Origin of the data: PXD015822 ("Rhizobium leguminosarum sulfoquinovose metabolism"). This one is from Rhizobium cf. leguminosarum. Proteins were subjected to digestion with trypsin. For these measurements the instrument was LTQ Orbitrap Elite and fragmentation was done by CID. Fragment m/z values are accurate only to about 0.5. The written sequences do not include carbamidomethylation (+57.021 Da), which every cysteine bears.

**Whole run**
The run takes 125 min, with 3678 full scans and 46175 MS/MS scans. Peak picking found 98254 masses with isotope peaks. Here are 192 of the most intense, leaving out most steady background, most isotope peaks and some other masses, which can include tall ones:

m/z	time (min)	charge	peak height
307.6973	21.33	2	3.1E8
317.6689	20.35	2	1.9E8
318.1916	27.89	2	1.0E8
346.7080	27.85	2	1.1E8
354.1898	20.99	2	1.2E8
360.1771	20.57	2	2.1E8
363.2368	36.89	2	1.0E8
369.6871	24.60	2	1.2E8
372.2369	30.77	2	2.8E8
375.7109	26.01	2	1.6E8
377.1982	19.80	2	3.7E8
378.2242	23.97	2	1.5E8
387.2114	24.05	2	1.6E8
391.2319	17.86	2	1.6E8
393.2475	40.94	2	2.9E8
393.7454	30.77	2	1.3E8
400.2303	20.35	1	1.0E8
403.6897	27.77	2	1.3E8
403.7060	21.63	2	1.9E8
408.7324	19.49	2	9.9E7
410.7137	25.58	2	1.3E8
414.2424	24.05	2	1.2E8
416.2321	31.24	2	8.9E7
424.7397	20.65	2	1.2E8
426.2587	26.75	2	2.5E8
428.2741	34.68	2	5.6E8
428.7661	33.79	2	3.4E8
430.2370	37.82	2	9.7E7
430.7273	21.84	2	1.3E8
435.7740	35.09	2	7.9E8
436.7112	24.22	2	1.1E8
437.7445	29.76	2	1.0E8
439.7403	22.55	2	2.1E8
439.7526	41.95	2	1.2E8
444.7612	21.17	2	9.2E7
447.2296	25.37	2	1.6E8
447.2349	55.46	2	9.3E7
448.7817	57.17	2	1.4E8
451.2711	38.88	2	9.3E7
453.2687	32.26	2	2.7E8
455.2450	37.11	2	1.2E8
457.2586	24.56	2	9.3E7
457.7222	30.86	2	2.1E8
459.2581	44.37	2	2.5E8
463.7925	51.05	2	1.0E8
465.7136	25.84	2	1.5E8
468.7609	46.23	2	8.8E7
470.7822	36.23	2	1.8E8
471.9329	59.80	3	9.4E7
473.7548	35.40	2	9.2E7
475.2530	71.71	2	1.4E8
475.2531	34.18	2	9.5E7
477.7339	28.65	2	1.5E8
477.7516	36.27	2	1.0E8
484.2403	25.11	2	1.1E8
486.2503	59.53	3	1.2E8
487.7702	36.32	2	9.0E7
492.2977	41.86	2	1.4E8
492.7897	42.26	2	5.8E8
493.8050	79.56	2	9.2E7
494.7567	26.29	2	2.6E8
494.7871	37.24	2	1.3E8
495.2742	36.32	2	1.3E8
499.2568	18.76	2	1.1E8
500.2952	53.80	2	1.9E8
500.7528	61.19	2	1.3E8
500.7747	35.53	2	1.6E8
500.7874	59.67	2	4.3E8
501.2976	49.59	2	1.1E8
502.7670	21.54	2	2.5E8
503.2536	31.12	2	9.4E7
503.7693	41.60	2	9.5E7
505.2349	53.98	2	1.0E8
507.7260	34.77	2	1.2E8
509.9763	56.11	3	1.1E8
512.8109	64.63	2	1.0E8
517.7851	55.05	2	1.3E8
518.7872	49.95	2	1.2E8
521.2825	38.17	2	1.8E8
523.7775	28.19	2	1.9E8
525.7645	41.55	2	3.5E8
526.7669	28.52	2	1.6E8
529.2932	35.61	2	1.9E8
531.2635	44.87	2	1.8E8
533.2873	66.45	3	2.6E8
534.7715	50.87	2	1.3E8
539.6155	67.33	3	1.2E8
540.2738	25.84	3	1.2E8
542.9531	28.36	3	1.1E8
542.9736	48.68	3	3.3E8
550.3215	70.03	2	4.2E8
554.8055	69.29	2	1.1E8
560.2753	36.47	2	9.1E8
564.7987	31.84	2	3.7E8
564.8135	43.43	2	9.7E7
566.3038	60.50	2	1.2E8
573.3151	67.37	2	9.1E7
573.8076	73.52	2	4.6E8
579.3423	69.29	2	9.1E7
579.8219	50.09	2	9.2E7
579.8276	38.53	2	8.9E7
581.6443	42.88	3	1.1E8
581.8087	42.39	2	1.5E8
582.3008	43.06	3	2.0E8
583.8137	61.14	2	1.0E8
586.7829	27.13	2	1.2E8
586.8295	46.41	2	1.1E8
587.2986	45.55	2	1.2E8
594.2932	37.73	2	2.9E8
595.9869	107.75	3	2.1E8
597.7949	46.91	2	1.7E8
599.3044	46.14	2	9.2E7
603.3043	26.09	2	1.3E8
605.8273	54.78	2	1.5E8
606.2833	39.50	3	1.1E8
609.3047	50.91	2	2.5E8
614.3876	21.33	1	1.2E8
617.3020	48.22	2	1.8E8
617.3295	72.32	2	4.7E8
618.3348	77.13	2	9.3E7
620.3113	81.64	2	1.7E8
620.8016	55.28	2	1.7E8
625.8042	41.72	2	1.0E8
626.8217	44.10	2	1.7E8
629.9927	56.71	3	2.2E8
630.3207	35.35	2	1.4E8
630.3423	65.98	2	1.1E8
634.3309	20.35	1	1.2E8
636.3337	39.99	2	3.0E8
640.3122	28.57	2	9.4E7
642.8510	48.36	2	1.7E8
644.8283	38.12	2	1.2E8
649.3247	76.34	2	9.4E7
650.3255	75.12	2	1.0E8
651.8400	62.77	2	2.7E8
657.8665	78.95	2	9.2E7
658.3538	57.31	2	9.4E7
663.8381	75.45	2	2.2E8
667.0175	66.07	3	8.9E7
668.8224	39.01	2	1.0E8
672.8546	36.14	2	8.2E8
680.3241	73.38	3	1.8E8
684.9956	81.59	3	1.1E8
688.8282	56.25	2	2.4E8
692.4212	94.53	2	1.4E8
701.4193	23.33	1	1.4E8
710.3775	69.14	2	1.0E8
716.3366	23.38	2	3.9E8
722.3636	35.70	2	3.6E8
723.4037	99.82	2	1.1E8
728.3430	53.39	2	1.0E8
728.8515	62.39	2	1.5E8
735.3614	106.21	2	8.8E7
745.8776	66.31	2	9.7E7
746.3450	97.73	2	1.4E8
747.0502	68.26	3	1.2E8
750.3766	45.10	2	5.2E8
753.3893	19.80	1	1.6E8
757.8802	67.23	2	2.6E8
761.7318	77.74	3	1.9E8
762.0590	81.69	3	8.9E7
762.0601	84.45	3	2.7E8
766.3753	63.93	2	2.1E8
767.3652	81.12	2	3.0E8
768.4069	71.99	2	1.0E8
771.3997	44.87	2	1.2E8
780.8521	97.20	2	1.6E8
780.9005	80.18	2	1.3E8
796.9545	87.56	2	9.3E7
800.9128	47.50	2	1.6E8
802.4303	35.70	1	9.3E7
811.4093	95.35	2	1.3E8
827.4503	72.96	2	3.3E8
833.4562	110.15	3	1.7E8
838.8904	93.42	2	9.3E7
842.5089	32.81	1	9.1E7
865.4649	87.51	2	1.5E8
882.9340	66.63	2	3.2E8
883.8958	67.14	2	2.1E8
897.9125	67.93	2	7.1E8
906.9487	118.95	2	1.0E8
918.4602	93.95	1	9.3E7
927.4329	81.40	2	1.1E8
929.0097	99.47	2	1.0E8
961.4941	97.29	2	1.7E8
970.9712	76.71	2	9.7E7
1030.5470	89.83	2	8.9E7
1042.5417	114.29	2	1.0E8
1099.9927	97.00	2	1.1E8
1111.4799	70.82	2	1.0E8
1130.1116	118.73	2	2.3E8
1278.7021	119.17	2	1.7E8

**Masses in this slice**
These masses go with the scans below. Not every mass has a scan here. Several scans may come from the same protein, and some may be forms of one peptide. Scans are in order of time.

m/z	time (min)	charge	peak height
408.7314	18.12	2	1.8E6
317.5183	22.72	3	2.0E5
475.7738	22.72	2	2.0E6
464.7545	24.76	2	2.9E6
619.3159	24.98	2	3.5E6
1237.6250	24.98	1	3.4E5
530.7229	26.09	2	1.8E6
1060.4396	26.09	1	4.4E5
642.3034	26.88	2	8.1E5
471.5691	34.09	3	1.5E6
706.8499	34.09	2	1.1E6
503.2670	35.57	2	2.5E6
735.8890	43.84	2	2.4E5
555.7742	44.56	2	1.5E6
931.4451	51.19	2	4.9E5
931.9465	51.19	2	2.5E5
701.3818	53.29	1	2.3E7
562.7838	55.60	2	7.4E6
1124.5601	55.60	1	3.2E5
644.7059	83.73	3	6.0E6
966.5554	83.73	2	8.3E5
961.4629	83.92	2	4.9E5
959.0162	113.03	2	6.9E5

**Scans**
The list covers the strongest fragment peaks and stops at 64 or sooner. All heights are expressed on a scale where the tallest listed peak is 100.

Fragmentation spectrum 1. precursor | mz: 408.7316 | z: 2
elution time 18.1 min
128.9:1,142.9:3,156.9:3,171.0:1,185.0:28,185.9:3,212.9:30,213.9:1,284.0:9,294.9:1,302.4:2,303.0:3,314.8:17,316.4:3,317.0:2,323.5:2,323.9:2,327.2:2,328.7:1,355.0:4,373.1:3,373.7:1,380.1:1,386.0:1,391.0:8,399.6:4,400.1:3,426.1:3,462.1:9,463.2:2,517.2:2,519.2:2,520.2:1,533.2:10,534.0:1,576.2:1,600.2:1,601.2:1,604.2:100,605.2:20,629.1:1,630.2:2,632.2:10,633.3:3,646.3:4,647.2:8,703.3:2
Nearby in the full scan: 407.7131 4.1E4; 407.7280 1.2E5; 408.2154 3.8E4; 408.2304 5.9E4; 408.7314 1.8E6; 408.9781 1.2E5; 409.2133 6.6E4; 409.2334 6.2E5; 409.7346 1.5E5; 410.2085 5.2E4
ID: IVAAASER
Confidence: 0.80
Alternatives: none
Annotation: 185.0 is a2, 212.9 is b2, 284.0 is b3, 355.0 is b4, 373.1 is y3-H2O, 391.0 is y3, 399.6 is precursor-H2O²⁺, 426.1 is b5, 462.1 is y4, 463.2 is y4 M+1, 533.2 is y5, 534.0 is y5 M+1, 604.2 is y6, 605.2 is y6 M+1, 703.3 is y7

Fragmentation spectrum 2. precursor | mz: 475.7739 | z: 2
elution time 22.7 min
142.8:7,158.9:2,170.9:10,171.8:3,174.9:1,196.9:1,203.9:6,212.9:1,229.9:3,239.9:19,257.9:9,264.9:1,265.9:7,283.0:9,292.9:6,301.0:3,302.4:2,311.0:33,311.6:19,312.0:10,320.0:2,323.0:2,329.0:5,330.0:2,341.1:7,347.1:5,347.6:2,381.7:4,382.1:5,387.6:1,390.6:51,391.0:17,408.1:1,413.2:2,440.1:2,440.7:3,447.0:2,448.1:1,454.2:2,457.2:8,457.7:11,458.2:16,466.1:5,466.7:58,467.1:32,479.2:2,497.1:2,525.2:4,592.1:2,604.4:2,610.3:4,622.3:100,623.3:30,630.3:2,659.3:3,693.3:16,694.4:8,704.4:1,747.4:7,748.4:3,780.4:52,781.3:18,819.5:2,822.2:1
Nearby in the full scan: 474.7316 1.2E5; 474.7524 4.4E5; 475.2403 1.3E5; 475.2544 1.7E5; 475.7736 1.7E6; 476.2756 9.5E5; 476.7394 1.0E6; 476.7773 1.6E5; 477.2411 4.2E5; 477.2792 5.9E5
ID: GLSAPAIHGK
Confidence: 0.99
Alternatives: none
Annotation: 170.9 is b2, 257.9 is b3, 311.6 is y6²⁺, 329.0 is b4, 341.1 is y3, 390.6 is y8²⁺, 466.7 is precursor-H2O²⁺, 525.2 is y5, 604.4 is y6-H2O, 610.3 is b7, 622.3 is y6, 623.3 is y6 M+1, 693.3 is y7, 694.4 is y7 M+1, 747.4 is b8, 748.4 is b8 M+1, 780.4 is y8, 781.3 is y8 M+1

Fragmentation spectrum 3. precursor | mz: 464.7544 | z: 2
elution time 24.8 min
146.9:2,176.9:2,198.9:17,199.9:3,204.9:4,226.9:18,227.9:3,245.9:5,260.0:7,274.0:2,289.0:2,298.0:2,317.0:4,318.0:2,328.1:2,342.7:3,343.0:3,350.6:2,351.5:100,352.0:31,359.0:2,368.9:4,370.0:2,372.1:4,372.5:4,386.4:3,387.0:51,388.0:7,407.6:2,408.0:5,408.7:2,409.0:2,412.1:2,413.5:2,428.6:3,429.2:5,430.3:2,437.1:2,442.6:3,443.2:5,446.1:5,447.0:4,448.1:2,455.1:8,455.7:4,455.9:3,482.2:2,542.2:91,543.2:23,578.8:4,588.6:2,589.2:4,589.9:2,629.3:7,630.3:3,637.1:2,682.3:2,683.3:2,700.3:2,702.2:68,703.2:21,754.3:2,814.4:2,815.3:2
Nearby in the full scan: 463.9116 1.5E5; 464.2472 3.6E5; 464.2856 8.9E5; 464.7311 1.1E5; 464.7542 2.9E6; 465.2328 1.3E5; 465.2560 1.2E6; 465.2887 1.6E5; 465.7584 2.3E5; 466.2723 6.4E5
ID: LLCPQAAR
Confidence: 0.99
Alternatives: none
Annotation: 198.9 is a2, 226.9 is b2, 245.9 is y2, 317.0 is y3, 351.5 is y6²⁺, 359.0 is a3, 387.0 is b3, 388.0 is b3 M+1, 408.0 is y7²⁺, 542.2 is y5, 543.2 is y5 M+1, 702.2 is y6, 703.2 is y6 M+1

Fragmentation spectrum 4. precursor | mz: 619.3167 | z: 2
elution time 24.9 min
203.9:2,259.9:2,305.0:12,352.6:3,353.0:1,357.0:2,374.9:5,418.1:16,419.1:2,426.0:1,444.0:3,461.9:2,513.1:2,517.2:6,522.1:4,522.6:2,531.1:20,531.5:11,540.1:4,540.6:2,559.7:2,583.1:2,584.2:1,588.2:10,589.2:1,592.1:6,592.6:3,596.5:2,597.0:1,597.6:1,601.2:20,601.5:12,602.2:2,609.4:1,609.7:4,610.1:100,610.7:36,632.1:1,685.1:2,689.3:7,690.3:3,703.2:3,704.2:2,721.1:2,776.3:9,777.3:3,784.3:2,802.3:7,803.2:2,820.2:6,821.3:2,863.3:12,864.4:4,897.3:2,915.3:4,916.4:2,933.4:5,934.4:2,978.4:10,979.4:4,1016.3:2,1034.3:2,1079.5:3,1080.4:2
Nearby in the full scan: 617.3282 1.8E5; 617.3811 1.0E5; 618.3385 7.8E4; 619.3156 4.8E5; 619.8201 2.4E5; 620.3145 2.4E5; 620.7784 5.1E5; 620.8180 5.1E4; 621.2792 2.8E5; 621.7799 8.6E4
ID: TGTDSSTAVITGK
Confidence: 0.99
Alternatives: none
Annotation: 203.9 is y2, 305.0 is y3, 357.0 is b4-H2O, 374.9 is b4, 418.1 is y4, 419.1 is y4 M+1, 444.0 is b5-H2O, 461.9 is b5, 517.2 is y5, 531.1 is b6-H2O, 540.1 is y11²⁺, 588.2 is y6, 589.2 is y6 M+1, 610.1 is precursor-H2O²⁺, 689.3 is y7, 690.3 is y7 M+1, 703.2 is b8-H2O, 721.1 is b8, 776.3 is y8, 777.3 is y8 M+1, 802.3 is b9-H2O, 820.2 is b9, 821.3 is b9 M+1, 863.3 is y9, 864.4 is y9 M+1, 915.3 is b10-H2O, 916.4 is b10-H2O M+1, 933.4 is b10, 934.4 is b10 M+1, 978.4 is y10, 979.4 is y10 M+1, 1079.5 is y11, 1080.4 is y11 M+1

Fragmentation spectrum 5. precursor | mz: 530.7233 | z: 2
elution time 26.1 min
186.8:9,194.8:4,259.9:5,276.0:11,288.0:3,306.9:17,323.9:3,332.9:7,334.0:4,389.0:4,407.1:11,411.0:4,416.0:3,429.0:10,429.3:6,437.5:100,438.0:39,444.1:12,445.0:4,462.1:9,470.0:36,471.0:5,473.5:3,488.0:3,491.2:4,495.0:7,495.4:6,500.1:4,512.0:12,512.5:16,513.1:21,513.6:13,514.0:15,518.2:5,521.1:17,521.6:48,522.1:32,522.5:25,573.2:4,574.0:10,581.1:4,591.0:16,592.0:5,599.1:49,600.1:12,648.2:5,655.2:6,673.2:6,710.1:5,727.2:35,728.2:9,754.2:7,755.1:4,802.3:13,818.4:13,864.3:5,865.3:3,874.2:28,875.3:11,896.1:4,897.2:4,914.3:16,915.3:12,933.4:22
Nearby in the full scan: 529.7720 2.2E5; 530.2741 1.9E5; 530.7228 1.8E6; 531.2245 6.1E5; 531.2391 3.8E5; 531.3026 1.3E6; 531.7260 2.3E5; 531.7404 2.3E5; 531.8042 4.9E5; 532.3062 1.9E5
ID: ADFQEYCK
Confidence: 0.99
Alternatives: none
Annotation: 186.8 is b2, 306.9 is y2, 437.5 is y6²⁺, 444.1 is b4-H2O, 462.1 is b4, 470.0 is y3, 471.0 is y3 M+1, 521.6 is precursor-H2O²⁺, 573.2 is b5-H2O, 574.0 is b5-NH3, 581.1 is y4-H2O, 591.0 is b5, 592.0 is b5 M+1, 599.1 is y4, 600.1 is y4 M+1, 710.1 is y5-NH3, 727.2 is y5, 728.2 is y5 M+1, 754.2 is b6, 874.2 is y6, 875.3 is y6 M+1, 896.1 is b7-H2O, 914.3 is b7, 915.3 is b7 M+1

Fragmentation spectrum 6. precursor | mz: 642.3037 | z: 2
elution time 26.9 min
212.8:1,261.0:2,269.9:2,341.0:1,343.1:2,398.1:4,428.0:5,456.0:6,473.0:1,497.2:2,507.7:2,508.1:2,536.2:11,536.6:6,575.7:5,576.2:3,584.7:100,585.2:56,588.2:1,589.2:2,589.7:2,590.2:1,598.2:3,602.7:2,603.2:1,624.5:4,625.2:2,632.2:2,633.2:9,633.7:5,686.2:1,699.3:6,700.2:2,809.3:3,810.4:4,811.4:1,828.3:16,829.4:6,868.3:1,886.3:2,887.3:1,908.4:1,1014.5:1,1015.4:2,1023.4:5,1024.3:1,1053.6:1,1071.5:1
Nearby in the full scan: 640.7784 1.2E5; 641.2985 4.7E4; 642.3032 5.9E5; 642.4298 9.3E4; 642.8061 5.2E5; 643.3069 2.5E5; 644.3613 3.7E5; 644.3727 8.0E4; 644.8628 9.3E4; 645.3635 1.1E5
ID: DPGWETTVHGGK
Confidence: 0.99
Alternatives: none
Annotation: 261.0 is y3, 398.1 is y4, 428.0 is a4, 456.0 is b4, 497.2 is y5, 536.2 is y10²⁺, 575.7 is y11-H2O²⁺, 584.7 is y11²⁺, 585.2 is b5, 598.2 is y6, 633.2 is precursor-H2O²⁺, 686.2 is b6, 699.3 is y7, 700.2 is y7 M+1, 810.4 is y8-H2O, 828.3 is y8, 829.4 is y8 M+1, 886.3 is b8, 887.3 is b8 M+1, 1023.4 is b9, 1024.3 is b9 M+1

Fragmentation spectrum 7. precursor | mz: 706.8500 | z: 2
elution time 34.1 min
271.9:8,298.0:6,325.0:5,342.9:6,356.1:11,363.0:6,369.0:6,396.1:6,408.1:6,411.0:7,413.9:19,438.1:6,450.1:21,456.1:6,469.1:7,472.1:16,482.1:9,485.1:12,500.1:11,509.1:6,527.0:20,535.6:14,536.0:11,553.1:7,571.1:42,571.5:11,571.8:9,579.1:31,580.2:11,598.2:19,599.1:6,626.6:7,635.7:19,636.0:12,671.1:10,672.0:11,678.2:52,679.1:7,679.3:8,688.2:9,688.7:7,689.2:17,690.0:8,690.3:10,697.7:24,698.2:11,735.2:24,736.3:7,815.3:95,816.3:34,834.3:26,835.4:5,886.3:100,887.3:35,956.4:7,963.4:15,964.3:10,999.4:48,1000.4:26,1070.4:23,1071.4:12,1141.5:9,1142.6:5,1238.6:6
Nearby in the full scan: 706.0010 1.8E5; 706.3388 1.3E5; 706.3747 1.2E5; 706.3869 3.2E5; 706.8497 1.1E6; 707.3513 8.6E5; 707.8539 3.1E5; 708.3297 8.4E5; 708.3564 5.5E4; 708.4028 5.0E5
ID: AAEAALAHVESGMR
Confidence: 0.99
Alternatives: none
Annotation: 271.9 is b3, 325.0 is b4-H2O, 342.9 is b4, 363.0 is y3, 396.1 is b5-H2O, 408.1 is y7²⁺, 413.9 is b5, 450.1 is y4, 482.1 is b10²⁺, 500.1 is y9²⁺, 509.1 is b6-H2O, 527.0 is b6, 535.6 is y10²⁺, 571.1 is y11²⁺, 579.1 is y5, 598.2 is b7, 599.1 is b7 M+1, 635.7 is y12²⁺, 671.1 is y13²⁺, 678.2 is y6, 679.1 is y6 M+1, 697.7 is precursor-H2O²⁺, 735.2 is b8, 736.3 is b8 M+1, 815.3 is y7, 816.3 is y7 M+1, 834.3 is b9, 835.4 is b9 M+1, 886.3 is y8, 887.3 is y8 M+1, 963.4 is b10, 964.3 is b10 M+1, 999.4 is y9, 1000.4 is y9 M+1, 1070.4 is y10, 1071.4 is y10 M+1, 1141.5 is y11, 1142.6 is y11 M+1, 1238.6 is b13

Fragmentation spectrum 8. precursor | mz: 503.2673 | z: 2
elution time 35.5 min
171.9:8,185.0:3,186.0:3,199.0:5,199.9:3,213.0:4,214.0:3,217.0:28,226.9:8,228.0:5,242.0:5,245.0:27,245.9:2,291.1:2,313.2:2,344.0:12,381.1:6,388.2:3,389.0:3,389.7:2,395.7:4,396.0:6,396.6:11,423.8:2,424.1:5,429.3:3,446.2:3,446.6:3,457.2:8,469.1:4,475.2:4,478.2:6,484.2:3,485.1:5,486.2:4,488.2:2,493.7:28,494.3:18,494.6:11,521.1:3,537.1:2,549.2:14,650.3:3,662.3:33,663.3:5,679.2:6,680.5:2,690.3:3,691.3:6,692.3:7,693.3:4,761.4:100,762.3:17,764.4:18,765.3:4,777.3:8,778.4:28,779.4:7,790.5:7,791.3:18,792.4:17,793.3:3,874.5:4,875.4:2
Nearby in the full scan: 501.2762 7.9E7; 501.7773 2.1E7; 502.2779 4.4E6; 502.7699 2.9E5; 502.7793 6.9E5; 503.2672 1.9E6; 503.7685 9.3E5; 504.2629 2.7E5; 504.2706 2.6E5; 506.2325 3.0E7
ID: MIVIADESK
Confidence: 0.99
Alternatives: none
Annotation: 217.0 is a2 or y2-NH3, 245.0 is b2, 344.0 is b3, 457.2 is b4, 478.2 is y4, 494.3 is precursor-H2O²⁺, 549.2 is y5, 662.3 is y6, 663.3 is y6 M+1, 761.4 is y7, 762.3 is y7 M+1, 874.5 is y8, 875.4 is y8 M+1

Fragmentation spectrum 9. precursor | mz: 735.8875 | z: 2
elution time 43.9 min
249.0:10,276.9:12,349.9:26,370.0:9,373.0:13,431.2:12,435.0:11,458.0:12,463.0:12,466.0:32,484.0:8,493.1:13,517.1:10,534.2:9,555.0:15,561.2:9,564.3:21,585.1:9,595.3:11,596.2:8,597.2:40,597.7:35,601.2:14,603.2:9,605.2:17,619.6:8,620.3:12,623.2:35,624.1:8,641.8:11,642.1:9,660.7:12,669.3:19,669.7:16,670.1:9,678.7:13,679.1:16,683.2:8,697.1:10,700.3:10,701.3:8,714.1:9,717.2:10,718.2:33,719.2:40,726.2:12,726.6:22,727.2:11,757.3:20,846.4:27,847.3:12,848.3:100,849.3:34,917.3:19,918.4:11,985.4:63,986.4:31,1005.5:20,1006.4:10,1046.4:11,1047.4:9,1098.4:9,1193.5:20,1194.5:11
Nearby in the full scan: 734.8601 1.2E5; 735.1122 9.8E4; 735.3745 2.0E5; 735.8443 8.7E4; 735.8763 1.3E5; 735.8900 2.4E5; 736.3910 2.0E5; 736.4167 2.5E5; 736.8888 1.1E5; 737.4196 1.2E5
ID: TSIAIHPAVDSGFR
Confidence: 0.90
Alternatives: none
Annotation: 373.0 is b4, 466.0 is y4, 595.3 is a6, 605.2 is b6-H2O, 623.2 is b6, 624.1 is b6 M+1, 641.8 is y12²⁺, 726.6 is precursor-H2O²⁺, 848.3 is y8, 849.3 is y8 M+1, 985.4 is y9, 986.4 is y9 M+1, 1005.5 is b10, 1006.4 is b10 M+1, 1098.4 is y10

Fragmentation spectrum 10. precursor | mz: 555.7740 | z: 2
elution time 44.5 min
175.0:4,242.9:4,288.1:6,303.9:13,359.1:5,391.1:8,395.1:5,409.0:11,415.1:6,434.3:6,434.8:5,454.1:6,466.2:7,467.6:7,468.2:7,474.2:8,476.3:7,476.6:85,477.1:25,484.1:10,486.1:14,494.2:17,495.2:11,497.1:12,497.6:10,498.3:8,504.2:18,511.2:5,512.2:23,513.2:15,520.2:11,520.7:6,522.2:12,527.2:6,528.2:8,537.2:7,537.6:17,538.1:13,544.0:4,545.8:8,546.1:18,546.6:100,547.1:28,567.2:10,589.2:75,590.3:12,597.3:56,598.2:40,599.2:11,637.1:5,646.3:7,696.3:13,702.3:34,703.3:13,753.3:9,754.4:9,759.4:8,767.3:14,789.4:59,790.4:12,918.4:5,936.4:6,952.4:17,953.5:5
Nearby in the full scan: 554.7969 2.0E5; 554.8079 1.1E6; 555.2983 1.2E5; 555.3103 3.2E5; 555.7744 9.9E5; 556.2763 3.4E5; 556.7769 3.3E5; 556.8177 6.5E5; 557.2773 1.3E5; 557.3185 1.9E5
ID: ASYSIDDAIR
Confidence: 0.99
Alternatives: none
Annotation: 175.0 is y1, 288.1 is y2, 359.1 is y3, 391.1 is b4-H2O, 395.1 is y7²⁺, 409.0 is b4, 474.2 is y4, 476.6 is y8²⁺, 494.2 is a5, 504.2 is b5-H2O, 511.2 is y9-H2O²⁺, 520.2 is y9²⁺, 522.2 is b5, 546.6 is precursor-H2O²⁺, 589.2 is y5, 590.3 is y5 M+1, 637.1 is b6, 702.3 is y6, 703.3 is y6 M+1, 789.4 is y7, 790.4 is y7 M+1, 918.4 is b9-H2O, 936.4 is b9, 952.4 is y8, 953.5 is y8 M+1

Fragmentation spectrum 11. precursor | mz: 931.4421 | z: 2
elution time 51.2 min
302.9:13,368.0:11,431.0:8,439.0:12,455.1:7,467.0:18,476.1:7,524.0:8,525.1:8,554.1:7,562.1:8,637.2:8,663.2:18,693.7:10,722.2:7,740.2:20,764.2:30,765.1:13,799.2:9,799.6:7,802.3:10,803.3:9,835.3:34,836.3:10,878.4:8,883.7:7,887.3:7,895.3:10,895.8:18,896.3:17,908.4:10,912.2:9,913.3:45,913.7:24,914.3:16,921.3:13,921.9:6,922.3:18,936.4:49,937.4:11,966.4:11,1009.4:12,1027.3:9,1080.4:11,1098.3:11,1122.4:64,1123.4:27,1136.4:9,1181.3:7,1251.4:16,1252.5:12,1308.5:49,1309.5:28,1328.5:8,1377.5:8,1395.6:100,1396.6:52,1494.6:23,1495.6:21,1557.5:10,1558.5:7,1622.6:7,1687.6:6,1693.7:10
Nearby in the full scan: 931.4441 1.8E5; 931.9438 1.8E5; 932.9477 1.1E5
ID: APAGAVSGEWTATTMQAGR
Confidence: 0.99
Alternatives: none
Annotation: 302.9 is y3, 368.0 is b5, 431.0 is y4, 439.0 is a6, 467.0 is b6, 554.1 is b7, 562.1 is y5, 663.2 is y6, 722.2 is b9-H2O, 740.2 is b9, 764.2 is y7, 765.1 is y7 M+1, 835.3 is y8, 836.3 is y8 M+1, 895.8 is y18²⁺, 908.4 is b10-H2O, 922.3 is precursor-H2O²⁺, 936.4 is y9, 937.4 is y9 M+1, 1009.4 is b11-H2O, 1027.3 is b11, 1080.4 is b12-H2O, 1098.3 is b12, 1122.4 is y10, 1123.4 is y10 M+1, 1181.3 is b13-H2O, 1251.4 is y11, 1252.5 is y11 M+1, 1308.5 is y12, 1309.5 is y12 M+1, 1377.5 is y13-H2O, 1395.6 is y13, 1396.6 is y13 M+1, 1494.6 is y14, 1495.6 is y14 M+1, 1622.6 is y16, 1687.6 is b18, 1693.7 is y17

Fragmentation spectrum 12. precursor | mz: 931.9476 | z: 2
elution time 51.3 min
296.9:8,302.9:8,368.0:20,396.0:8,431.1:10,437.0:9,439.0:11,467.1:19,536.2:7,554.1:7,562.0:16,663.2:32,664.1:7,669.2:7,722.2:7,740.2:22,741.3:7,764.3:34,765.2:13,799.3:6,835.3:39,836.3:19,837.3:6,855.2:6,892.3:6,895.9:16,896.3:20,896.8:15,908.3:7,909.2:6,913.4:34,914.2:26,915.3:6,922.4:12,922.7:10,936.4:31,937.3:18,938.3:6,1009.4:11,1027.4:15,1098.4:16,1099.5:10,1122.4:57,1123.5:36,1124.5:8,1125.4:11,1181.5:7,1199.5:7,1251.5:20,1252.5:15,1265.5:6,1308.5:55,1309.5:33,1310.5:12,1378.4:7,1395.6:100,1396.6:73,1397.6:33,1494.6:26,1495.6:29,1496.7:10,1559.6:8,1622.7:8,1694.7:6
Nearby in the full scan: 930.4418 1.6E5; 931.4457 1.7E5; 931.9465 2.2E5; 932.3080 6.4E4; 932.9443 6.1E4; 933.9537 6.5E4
ID: APAGAVSGEWTATTMQAGR with an M+1 precursor
Confidence: 0.99
Alternatives: none
Annotation: 296.9 is b4, 368.0 is b5, 431.1 is y4, 467.1 is b6, 536.2 is b7-H2O, 554.1 is b7, 562.0 is y5 or y10²⁺, 663.2 is y6, 664.1 is y6 M+1, 722.2 is b9-H2O, 740.2 is b9, 741.3 is b9 M+1, 764.3 is y7, 765.2 is y7 M+1, 835.3 is y8, 836.3 is y8 M+1, 896.3 is y18²⁺, 908.3 is b10-H2O, 922.4 is precursor-H2O²⁺, 936.4 is y9, 937.3 is y9 M+1, 1009.4 is b11-H2O, 1027.4 is b11, 1098.4 is b12, 1099.5 is b12 M+1, 1122.4 is y10, 1123.5 is y10 M+1, 1181.5 is b13-H2O, 1199.5 is b13, 1251.5 is y11, 1252.5 is y11 M+1, 1308.5 is y12, 1309.5 is y12 M+1, 1378.4 is y13-NH3, 1395.6 is y13, 1396.6 is y13 M+1, 1494.6 is y14, 1495.6 is y14 M+1, 1559.6 is b16, 1622.7 is y16

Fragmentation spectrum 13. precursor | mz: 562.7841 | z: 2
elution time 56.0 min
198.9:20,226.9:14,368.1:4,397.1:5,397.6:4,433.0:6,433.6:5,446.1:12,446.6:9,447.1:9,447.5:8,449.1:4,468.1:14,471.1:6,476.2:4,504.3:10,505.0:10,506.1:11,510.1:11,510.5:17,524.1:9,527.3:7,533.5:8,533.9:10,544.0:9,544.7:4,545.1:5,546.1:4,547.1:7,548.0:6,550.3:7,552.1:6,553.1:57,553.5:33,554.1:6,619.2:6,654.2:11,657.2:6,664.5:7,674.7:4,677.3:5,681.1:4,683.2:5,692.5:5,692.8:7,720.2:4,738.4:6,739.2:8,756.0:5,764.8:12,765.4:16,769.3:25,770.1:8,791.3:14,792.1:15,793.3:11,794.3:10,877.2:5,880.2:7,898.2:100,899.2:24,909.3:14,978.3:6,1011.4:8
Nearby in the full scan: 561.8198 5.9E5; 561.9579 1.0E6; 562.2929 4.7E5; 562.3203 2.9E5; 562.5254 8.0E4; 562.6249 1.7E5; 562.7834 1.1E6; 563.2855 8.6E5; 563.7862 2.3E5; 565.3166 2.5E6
ID: LLEDWGYTK
Confidence: 0.99
Alternatives: none
Annotation: 198.9 is a2, 226.9 is b2, 468.1 is y4, 471.1 is b4, 506.1 is y8²⁺, 553.5 is precursor-H2O²⁺, 654.2 is y5, 657.2 is b5, 769.3 is y6, 770.1 is y6 M+1, 877.2 is b7, 880.2 is y7-H2O, 898.2 is y7, 899.2 is y7 M+1, 978.3 is b8, 1011.4 is y8

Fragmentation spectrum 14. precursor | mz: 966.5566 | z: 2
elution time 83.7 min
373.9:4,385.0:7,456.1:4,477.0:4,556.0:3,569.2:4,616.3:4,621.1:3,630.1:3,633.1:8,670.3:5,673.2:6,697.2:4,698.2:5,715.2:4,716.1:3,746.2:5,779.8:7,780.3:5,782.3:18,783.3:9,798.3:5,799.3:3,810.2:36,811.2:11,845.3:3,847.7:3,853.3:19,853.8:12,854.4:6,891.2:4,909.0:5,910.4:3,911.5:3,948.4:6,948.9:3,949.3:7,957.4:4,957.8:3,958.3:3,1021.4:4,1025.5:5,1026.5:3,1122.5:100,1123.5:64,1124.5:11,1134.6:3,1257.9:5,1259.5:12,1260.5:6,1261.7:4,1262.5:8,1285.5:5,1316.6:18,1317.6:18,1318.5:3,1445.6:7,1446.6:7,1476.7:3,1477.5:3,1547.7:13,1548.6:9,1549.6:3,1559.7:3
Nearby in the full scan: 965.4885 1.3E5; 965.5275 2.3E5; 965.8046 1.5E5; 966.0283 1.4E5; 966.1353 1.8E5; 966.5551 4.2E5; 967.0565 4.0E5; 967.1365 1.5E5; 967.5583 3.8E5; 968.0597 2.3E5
ID: IIFLEGHPNLQTLAPLR
Confidence: 0.99
Alternatives: none
Annotation: 373.9 is b3, 385.0 is y3, 456.1 is y4, 569.2 is y5, 616.3 is b5, 670.3 is y6, 673.2 is b6, 779.8 is y14²⁺, 780.3 is y7-H2O, 782.3 is a7, 798.3 is y7, 799.3 is y7 M+1, 810.2 is b7, 811.2 is b7 M+1, 853.3 is y15²⁺, 911.5 is y8, 957.4 is precursor-H2O²⁺, 1021.4 is b9, 1025.5 is y9, 1026.5 is y9 M+1, 1122.5 is y10, 1123.5 is y10 M+1, 1134.6 is b10, 1259.5 is y11, 1260.5 is y11 M+1, 1262.5 is b11, 1316.6 is y12, 1317.6 is y12 M+1, 1445.6 is y13, 1446.6 is y13 M+1, 1476.7 is b13, 1477.5 is b13 M+1, 1547.7 is b14, 1548.6 is b14 M+1

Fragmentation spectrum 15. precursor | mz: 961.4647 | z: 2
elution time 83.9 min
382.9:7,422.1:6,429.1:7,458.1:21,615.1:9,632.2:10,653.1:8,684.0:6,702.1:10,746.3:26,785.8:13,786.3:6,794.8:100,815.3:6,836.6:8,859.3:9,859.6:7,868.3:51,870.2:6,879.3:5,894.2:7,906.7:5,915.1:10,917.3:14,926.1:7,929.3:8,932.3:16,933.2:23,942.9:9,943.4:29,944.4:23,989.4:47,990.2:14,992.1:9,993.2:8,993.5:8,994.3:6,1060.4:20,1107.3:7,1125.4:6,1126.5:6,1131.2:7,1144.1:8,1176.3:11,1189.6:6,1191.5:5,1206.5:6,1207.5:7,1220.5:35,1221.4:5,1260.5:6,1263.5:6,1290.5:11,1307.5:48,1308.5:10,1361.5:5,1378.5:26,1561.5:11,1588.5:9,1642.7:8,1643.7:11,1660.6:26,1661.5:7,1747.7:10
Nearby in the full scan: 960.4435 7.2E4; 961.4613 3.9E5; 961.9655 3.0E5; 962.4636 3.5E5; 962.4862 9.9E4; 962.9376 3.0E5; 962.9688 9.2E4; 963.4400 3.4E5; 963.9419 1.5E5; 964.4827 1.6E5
ID: ADFPLASCAGWNGTLVSR
Confidence: 0.99
Alternatives: none
Annotation: 615.1 is b6, 632.2 is y6, 684.0 is b7-H2O, 702.1 is b7, 746.3 is y7, 785.8 is y15-H2O²⁺, 794.8 is y15²⁺, 859.3 is y16-H2O²⁺, 868.3 is y16²⁺, 932.3 is y8, 933.2 is b9, 989.4 is y9, 1060.4 is y10, 1176.3 is b11, 1220.5 is y11, 1221.4 is y11 M+1, 1290.5 is b12 or y12-NH3, 1307.5 is y12, 1308.5 is y12 M+1, 1361.5 is y13-NH3, 1378.5 is y13, 1561.5 is b15, 1588.5 is y15, 1642.7 is b16-H2O, 1643.7 is b16-NH3, 1660.6 is b16, 1661.5 is b16 M+1, 1747.7 is b17

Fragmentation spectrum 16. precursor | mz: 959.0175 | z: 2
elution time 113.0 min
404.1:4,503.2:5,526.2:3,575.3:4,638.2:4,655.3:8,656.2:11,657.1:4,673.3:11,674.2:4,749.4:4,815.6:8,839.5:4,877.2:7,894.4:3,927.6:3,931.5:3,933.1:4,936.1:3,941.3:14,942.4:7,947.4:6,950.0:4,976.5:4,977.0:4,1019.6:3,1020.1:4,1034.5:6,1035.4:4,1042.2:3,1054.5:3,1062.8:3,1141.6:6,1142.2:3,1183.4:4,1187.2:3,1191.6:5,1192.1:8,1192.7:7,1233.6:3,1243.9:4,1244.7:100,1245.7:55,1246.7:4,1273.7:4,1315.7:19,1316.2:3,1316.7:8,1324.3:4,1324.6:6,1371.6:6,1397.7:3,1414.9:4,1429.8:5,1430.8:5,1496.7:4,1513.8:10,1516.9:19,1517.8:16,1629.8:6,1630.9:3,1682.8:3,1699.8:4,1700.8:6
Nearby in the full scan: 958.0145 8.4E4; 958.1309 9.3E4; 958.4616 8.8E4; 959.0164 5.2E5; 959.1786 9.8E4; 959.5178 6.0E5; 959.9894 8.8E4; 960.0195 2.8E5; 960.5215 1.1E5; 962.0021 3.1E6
ID: TWISNAPIADVFVVWAK
Confidence: 0.99
Alternatives: none
Annotation: 404.1 is y3, 503.2 is y4, 655.3 is b6-H2O, 656.2 is b6-NH3, 657.1 is b6-NH3 M+1, 673.3 is b6, 674.2 is b6 M+1, 749.4 is y6, 815.6 is y15²⁺, 950.0 is precursor-H2O²⁺, 1034.5 is y9, 1035.4 is y9 M+1, 1244.7 is y11, 1245.7 is y11 M+1, 1315.7 is y12, 1397.7 is b13-NH3, 1429.8 is y13, 1430.8 is y13 M+1, 1496.7 is b14-NH3, 1513.8 is b14, 1516.9 is y14, 1517.8 is y14 M+1, 1629.8 is y15, 1630.9 is y15 M+1, 1682.8 is b15-NH3, 1699.8 is b15

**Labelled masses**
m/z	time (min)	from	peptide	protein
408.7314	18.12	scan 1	IVAAASER (uncertain)	rpiA, if the peptide is right
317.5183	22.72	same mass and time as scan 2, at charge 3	GLSAPAIHGK	glutaryl-CoA dehydrogenase (ETF) (A0A179BUT8)
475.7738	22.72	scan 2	GLSAPAIHGK	glutaryl-CoA dehydrogenase (ETF) (A0A179BUT8)
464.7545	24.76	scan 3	LLCPQAAR	DUF3617 family protein (A0A7Y2RBF9)
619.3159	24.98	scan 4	TGTDSSTAVITGK	DUF3617 family protein (A0A7Y2RBF9)
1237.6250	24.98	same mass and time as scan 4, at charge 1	TGTDSSTAVITGK	DUF3617 family protein (A0A7Y2RBF9)
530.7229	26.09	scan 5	ADFQEYCK	DUF3617 family protein (A0A7Y2RBF9)
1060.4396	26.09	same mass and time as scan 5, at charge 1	ADFQEYCK	DUF3617 family protein (A0A7Y2RBF9)
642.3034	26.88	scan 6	DPGWETTVHGGK	DUF3617 family protein (A0A7Y2RBF9)
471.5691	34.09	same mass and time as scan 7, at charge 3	AAEAALAHVESGMR	rpiA
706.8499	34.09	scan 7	AAEAALAHVESGMR	rpiA
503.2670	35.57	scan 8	MIVIADESK	rpiA
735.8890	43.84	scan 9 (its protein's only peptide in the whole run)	TSIAIHPAVDSGFR	gfa (rests on one peptide)
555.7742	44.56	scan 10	ASYSIDDAIR	Uncharacterized protein (A0A7Y2RAJ0)
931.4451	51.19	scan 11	APAGAVSGEWTATTMQAGR	Uncharacterized protein (A0A7Y2RAJ0)
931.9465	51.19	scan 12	APAGAVSGEWTATTMQAGR with an M+1 precursor	Uncharacterized protein (A0A7Y2RAJ0)
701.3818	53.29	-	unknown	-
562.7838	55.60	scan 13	LLEDWGYTK	bfr
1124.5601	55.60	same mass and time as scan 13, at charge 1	LLEDWGYTK	bfr
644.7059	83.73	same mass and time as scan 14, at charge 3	IIFLEGHPNLQTLAPLR	bfr
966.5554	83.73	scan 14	IIFLEGHPNLQTLAPLR	bfr
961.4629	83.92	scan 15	ADFPLASCAGWNGTLVSR	DUF3617 family protein (A0A7Y2RBF9)
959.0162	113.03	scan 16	TWISNAPIADVFVVWAK	glutaryl-CoA dehydrogenase (ETF) (A0A179BUT8)

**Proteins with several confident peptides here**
- Scans 2 and 16: 2 peptides of glutaryl-CoA dehydrogenase (ETF) (A4U53_00195, A0A179BUT8, Rhizobium leguminosarum). These scans cover residues 170-186 and 203-212 of its 395 residues.
- Scans 3, 4, 5, 6 and 15: 5 peptides of DUF3617 family protein (HLI17_32430, A0A7Y2RBF9, Rhizobium laguerreae). These scans cover residues 21-51, 55-62, 64-75 and 142-149 of its 157 residues.
- Scans 7 and 8: 2 peptides of Ribose-5-phosphate isomerase A (rpiA, A0A2Z4YCS9, Rhizobium leguminosarum). These scans cover residues 10-23 and 115-123 of its 232 residues. Scan 1 may belong here too.
- Scans 10, 11 and 12: 2 peptides of Uncharacterized protein (HLI17_29585, A0A7Y2RAJ0, Rhizobium laguerreae). These scans cover residues 2-11 and 20-38 of its 308 residues.
- Scans 13 and 14: 2 peptides of Bacterioferritin (bfr, A0ABD7PXG8, Rhizobium leguminosarum). These scans cover residues 31-39 and 62-78 of its 161 residues.